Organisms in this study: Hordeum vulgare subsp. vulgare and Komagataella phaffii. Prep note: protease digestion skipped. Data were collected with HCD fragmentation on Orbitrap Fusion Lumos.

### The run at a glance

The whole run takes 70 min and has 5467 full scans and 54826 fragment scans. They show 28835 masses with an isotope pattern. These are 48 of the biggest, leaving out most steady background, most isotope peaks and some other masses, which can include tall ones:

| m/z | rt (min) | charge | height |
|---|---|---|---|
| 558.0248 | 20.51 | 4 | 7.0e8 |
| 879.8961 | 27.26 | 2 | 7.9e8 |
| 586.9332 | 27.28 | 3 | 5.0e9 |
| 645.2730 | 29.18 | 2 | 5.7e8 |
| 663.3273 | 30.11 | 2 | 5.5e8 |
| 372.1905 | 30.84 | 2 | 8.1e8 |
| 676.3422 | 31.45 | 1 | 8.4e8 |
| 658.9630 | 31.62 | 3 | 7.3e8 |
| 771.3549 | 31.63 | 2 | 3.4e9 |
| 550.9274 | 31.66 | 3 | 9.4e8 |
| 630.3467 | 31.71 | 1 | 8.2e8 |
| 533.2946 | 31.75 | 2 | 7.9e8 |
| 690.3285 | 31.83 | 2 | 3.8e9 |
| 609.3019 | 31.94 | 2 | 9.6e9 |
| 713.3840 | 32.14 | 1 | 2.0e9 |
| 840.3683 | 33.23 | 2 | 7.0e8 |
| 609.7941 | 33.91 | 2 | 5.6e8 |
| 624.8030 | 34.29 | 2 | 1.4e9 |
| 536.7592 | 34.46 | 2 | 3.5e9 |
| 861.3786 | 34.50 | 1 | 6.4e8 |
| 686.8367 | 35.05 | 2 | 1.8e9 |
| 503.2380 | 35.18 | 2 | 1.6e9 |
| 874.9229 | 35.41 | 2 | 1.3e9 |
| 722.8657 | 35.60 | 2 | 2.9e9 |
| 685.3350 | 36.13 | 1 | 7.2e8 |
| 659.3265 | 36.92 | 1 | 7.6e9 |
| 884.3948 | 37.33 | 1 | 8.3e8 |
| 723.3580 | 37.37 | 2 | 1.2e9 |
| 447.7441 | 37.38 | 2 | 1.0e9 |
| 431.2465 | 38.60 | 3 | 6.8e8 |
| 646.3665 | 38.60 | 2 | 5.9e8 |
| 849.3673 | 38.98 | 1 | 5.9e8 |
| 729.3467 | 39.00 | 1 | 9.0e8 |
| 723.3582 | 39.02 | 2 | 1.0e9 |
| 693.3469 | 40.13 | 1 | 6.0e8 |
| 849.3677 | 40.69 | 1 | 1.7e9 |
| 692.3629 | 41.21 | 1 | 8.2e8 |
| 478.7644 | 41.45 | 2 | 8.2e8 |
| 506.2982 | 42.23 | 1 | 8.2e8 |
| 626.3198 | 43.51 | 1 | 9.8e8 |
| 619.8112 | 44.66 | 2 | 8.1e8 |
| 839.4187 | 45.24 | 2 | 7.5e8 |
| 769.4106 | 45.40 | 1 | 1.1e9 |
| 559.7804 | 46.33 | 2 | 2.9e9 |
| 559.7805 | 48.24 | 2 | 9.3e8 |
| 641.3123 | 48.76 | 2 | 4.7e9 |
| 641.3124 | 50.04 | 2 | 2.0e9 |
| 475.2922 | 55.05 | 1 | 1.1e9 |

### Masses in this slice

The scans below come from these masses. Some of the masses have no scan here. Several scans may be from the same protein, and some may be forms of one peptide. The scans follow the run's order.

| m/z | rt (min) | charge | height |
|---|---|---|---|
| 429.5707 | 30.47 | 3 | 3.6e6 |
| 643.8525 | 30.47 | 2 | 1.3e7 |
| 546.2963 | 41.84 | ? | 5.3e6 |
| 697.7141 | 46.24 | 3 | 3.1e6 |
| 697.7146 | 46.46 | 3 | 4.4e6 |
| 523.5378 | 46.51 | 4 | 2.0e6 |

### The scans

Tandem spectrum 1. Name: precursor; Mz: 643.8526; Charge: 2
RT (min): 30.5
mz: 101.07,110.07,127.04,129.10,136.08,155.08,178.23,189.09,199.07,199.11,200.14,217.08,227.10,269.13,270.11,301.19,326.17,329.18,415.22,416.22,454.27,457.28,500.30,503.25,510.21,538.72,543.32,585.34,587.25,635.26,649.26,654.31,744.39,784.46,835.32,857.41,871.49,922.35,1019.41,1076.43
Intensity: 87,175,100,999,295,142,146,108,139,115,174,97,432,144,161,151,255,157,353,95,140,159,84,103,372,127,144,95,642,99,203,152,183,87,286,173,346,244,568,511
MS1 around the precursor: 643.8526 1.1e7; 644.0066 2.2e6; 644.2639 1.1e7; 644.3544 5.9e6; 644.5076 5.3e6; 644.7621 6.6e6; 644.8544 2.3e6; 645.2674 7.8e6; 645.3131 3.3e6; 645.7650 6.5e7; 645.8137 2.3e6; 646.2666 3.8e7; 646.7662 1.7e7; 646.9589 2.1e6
Putative IDs:
1. DTAKSAGIKPEVA (confidence 0.99)
From: Bifunctional inhibitor/plant lipid transfer protein/seed storage helical domain-containing protein (LOC123430262, A0A8I6WEP4, Hordeum vulgare)
Ions assigned:
a2+: 189.09
b2-H2O+: 199.07
b2+: 217.08
b3-H2O+: 270.11
internal TAK: 301.19
internal PEV: 326.17
internal SAGI: 329.18
y4+: 415.22
b4+: 416.22
internal KPEV: 454.27
y10++: 500.30
b5+: 503.25
y5+: 543.32
b8+: 744.39
y8+: 784.46
y9+: 871.49

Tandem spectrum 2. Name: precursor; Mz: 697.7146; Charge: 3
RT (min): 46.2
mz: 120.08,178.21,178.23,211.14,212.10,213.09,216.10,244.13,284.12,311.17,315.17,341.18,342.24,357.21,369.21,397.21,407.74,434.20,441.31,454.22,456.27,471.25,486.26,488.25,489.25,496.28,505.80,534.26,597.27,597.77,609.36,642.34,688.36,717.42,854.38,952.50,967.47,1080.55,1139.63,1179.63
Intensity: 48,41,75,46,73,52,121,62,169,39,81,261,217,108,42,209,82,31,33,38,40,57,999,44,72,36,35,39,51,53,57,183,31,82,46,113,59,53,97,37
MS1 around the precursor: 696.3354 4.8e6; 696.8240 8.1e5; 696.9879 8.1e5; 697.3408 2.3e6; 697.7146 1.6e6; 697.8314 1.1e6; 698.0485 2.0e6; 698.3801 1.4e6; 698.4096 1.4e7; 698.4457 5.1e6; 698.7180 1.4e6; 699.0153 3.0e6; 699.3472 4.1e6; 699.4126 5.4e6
Putative IDs:
1. HNRPVLPPVEPNVPPSRW (confidence 0.90)
From: rRNA N-glycosylase (LOC123409795, A0A8I6Z9Z3, Hordeum vulgare)
Ions assigned:
b4-H2O++: 244.13
b7++: 407.74
b8++: 456.27
b9++: 505.80
y5+: 642.34
b6+: 717.42
y8+: 952.50
b10+: 1139.63

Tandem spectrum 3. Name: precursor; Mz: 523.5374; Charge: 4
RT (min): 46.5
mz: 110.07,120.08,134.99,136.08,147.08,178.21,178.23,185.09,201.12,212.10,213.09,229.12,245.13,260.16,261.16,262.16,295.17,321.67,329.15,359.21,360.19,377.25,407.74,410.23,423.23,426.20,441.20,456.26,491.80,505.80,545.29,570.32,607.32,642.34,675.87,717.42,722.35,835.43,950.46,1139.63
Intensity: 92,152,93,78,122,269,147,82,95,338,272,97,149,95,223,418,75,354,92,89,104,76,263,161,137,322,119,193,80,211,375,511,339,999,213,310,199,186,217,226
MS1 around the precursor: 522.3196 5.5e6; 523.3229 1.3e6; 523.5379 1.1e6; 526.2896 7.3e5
Same neutral mass as scan 2, in a different charge state and at about the same time. Shared peaks include scan 2's b6+, b7++, b8++, b9++, b10+ and y5+.
Putative IDs:
1. HNRPVLPPVEPNVPPSRW (confidence 0.90)
From: rRNA N-glycosylase (LOC123409795, A0A8I6Z9Z3, Hordeum vulgare)
Ions assigned:
immonium H: 110.07
internal PS: 185.09
internal VE-CO: 201.12
internal PN: 212.10
internal VE: 229.12
y5++: 321.67
b6++: 359.21
b7++: 407.74
internal PPVE: 423.23
b8++: 456.26
b9++: 505.80
y4+: 545.29
b10++: 570.32
y5+: 642.34
b12++: 675.87
b6+: 717.42
b10+: 1139.63

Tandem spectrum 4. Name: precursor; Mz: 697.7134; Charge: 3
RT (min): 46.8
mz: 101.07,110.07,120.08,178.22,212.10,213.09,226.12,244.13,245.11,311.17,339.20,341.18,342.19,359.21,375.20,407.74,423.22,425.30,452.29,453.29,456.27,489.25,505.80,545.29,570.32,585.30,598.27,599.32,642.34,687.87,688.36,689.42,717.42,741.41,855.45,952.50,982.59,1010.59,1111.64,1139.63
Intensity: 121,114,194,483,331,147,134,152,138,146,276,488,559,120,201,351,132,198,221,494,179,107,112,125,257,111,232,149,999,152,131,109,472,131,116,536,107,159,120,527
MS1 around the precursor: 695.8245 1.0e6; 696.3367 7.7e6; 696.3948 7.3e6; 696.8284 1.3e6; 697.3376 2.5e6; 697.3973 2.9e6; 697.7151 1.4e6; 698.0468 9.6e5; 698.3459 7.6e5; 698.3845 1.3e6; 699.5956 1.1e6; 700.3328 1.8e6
Same neutral mass as scan 3, in a different charge state and at about the same time. Shared peaks include that scan's b6++, b7++, b8++, b9++, b10+, b10++, y4+ and y5+.
Putative IDs:
1. HNRPVLPPVEPNVPPSRW (confidence 0.99)
From: rRNA N-glycosylase (LOC123409795, A0A8I6Z9Z3, Hordeum vulgare)
Ions assigned:
immonium H: 110.07
internal PN: 212.10
b4-H2O++: 244.13
internal PNV: 311.17
b6++: 359.21
b7++: 407.74
internal PPVE: 423.22
b8++: 456.27
b9++: 505.80
y4+: 545.29
b10++: 570.32
y5+: 642.34
y12++: 687.87
a6+: 689.42
b6+: 717.42
y6+: 741.41
y7+: 855.45
y8+: 952.50
a9+: 982.59
b9+: 1010.59
a10+: 1111.64
b10+: 1139.63

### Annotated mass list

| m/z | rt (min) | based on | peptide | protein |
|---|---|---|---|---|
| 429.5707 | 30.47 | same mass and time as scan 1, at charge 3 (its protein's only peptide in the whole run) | DTAKSAGIKPEVA | Bifunctional inhibitor/plant lipid transfer protein/seed storage helical domain-containing protein (A0A8I6WEP4) (rests on one peptide) |
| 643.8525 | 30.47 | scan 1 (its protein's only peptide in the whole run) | DTAKSAGIKPEVA | Bifunctional inhibitor/plant lipid transfer protein/seed storage helical domain-containing protein (A0A8I6WEP4) (rests on one peptide) |
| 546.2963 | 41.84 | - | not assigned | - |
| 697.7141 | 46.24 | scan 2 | HNRPVLPPVEPNVPPSRW | rRNA N-glycosylase (A0A8I6Z9Z3) |
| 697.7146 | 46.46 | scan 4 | HNRPVLPPVEPNVPPSRW | rRNA N-glycosylase (A0A8I6Z9Z3) |
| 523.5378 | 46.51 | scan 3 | HNRPVLPPVEPNVPPSRW | rRNA N-glycosylase (A0A8I6Z9Z3) |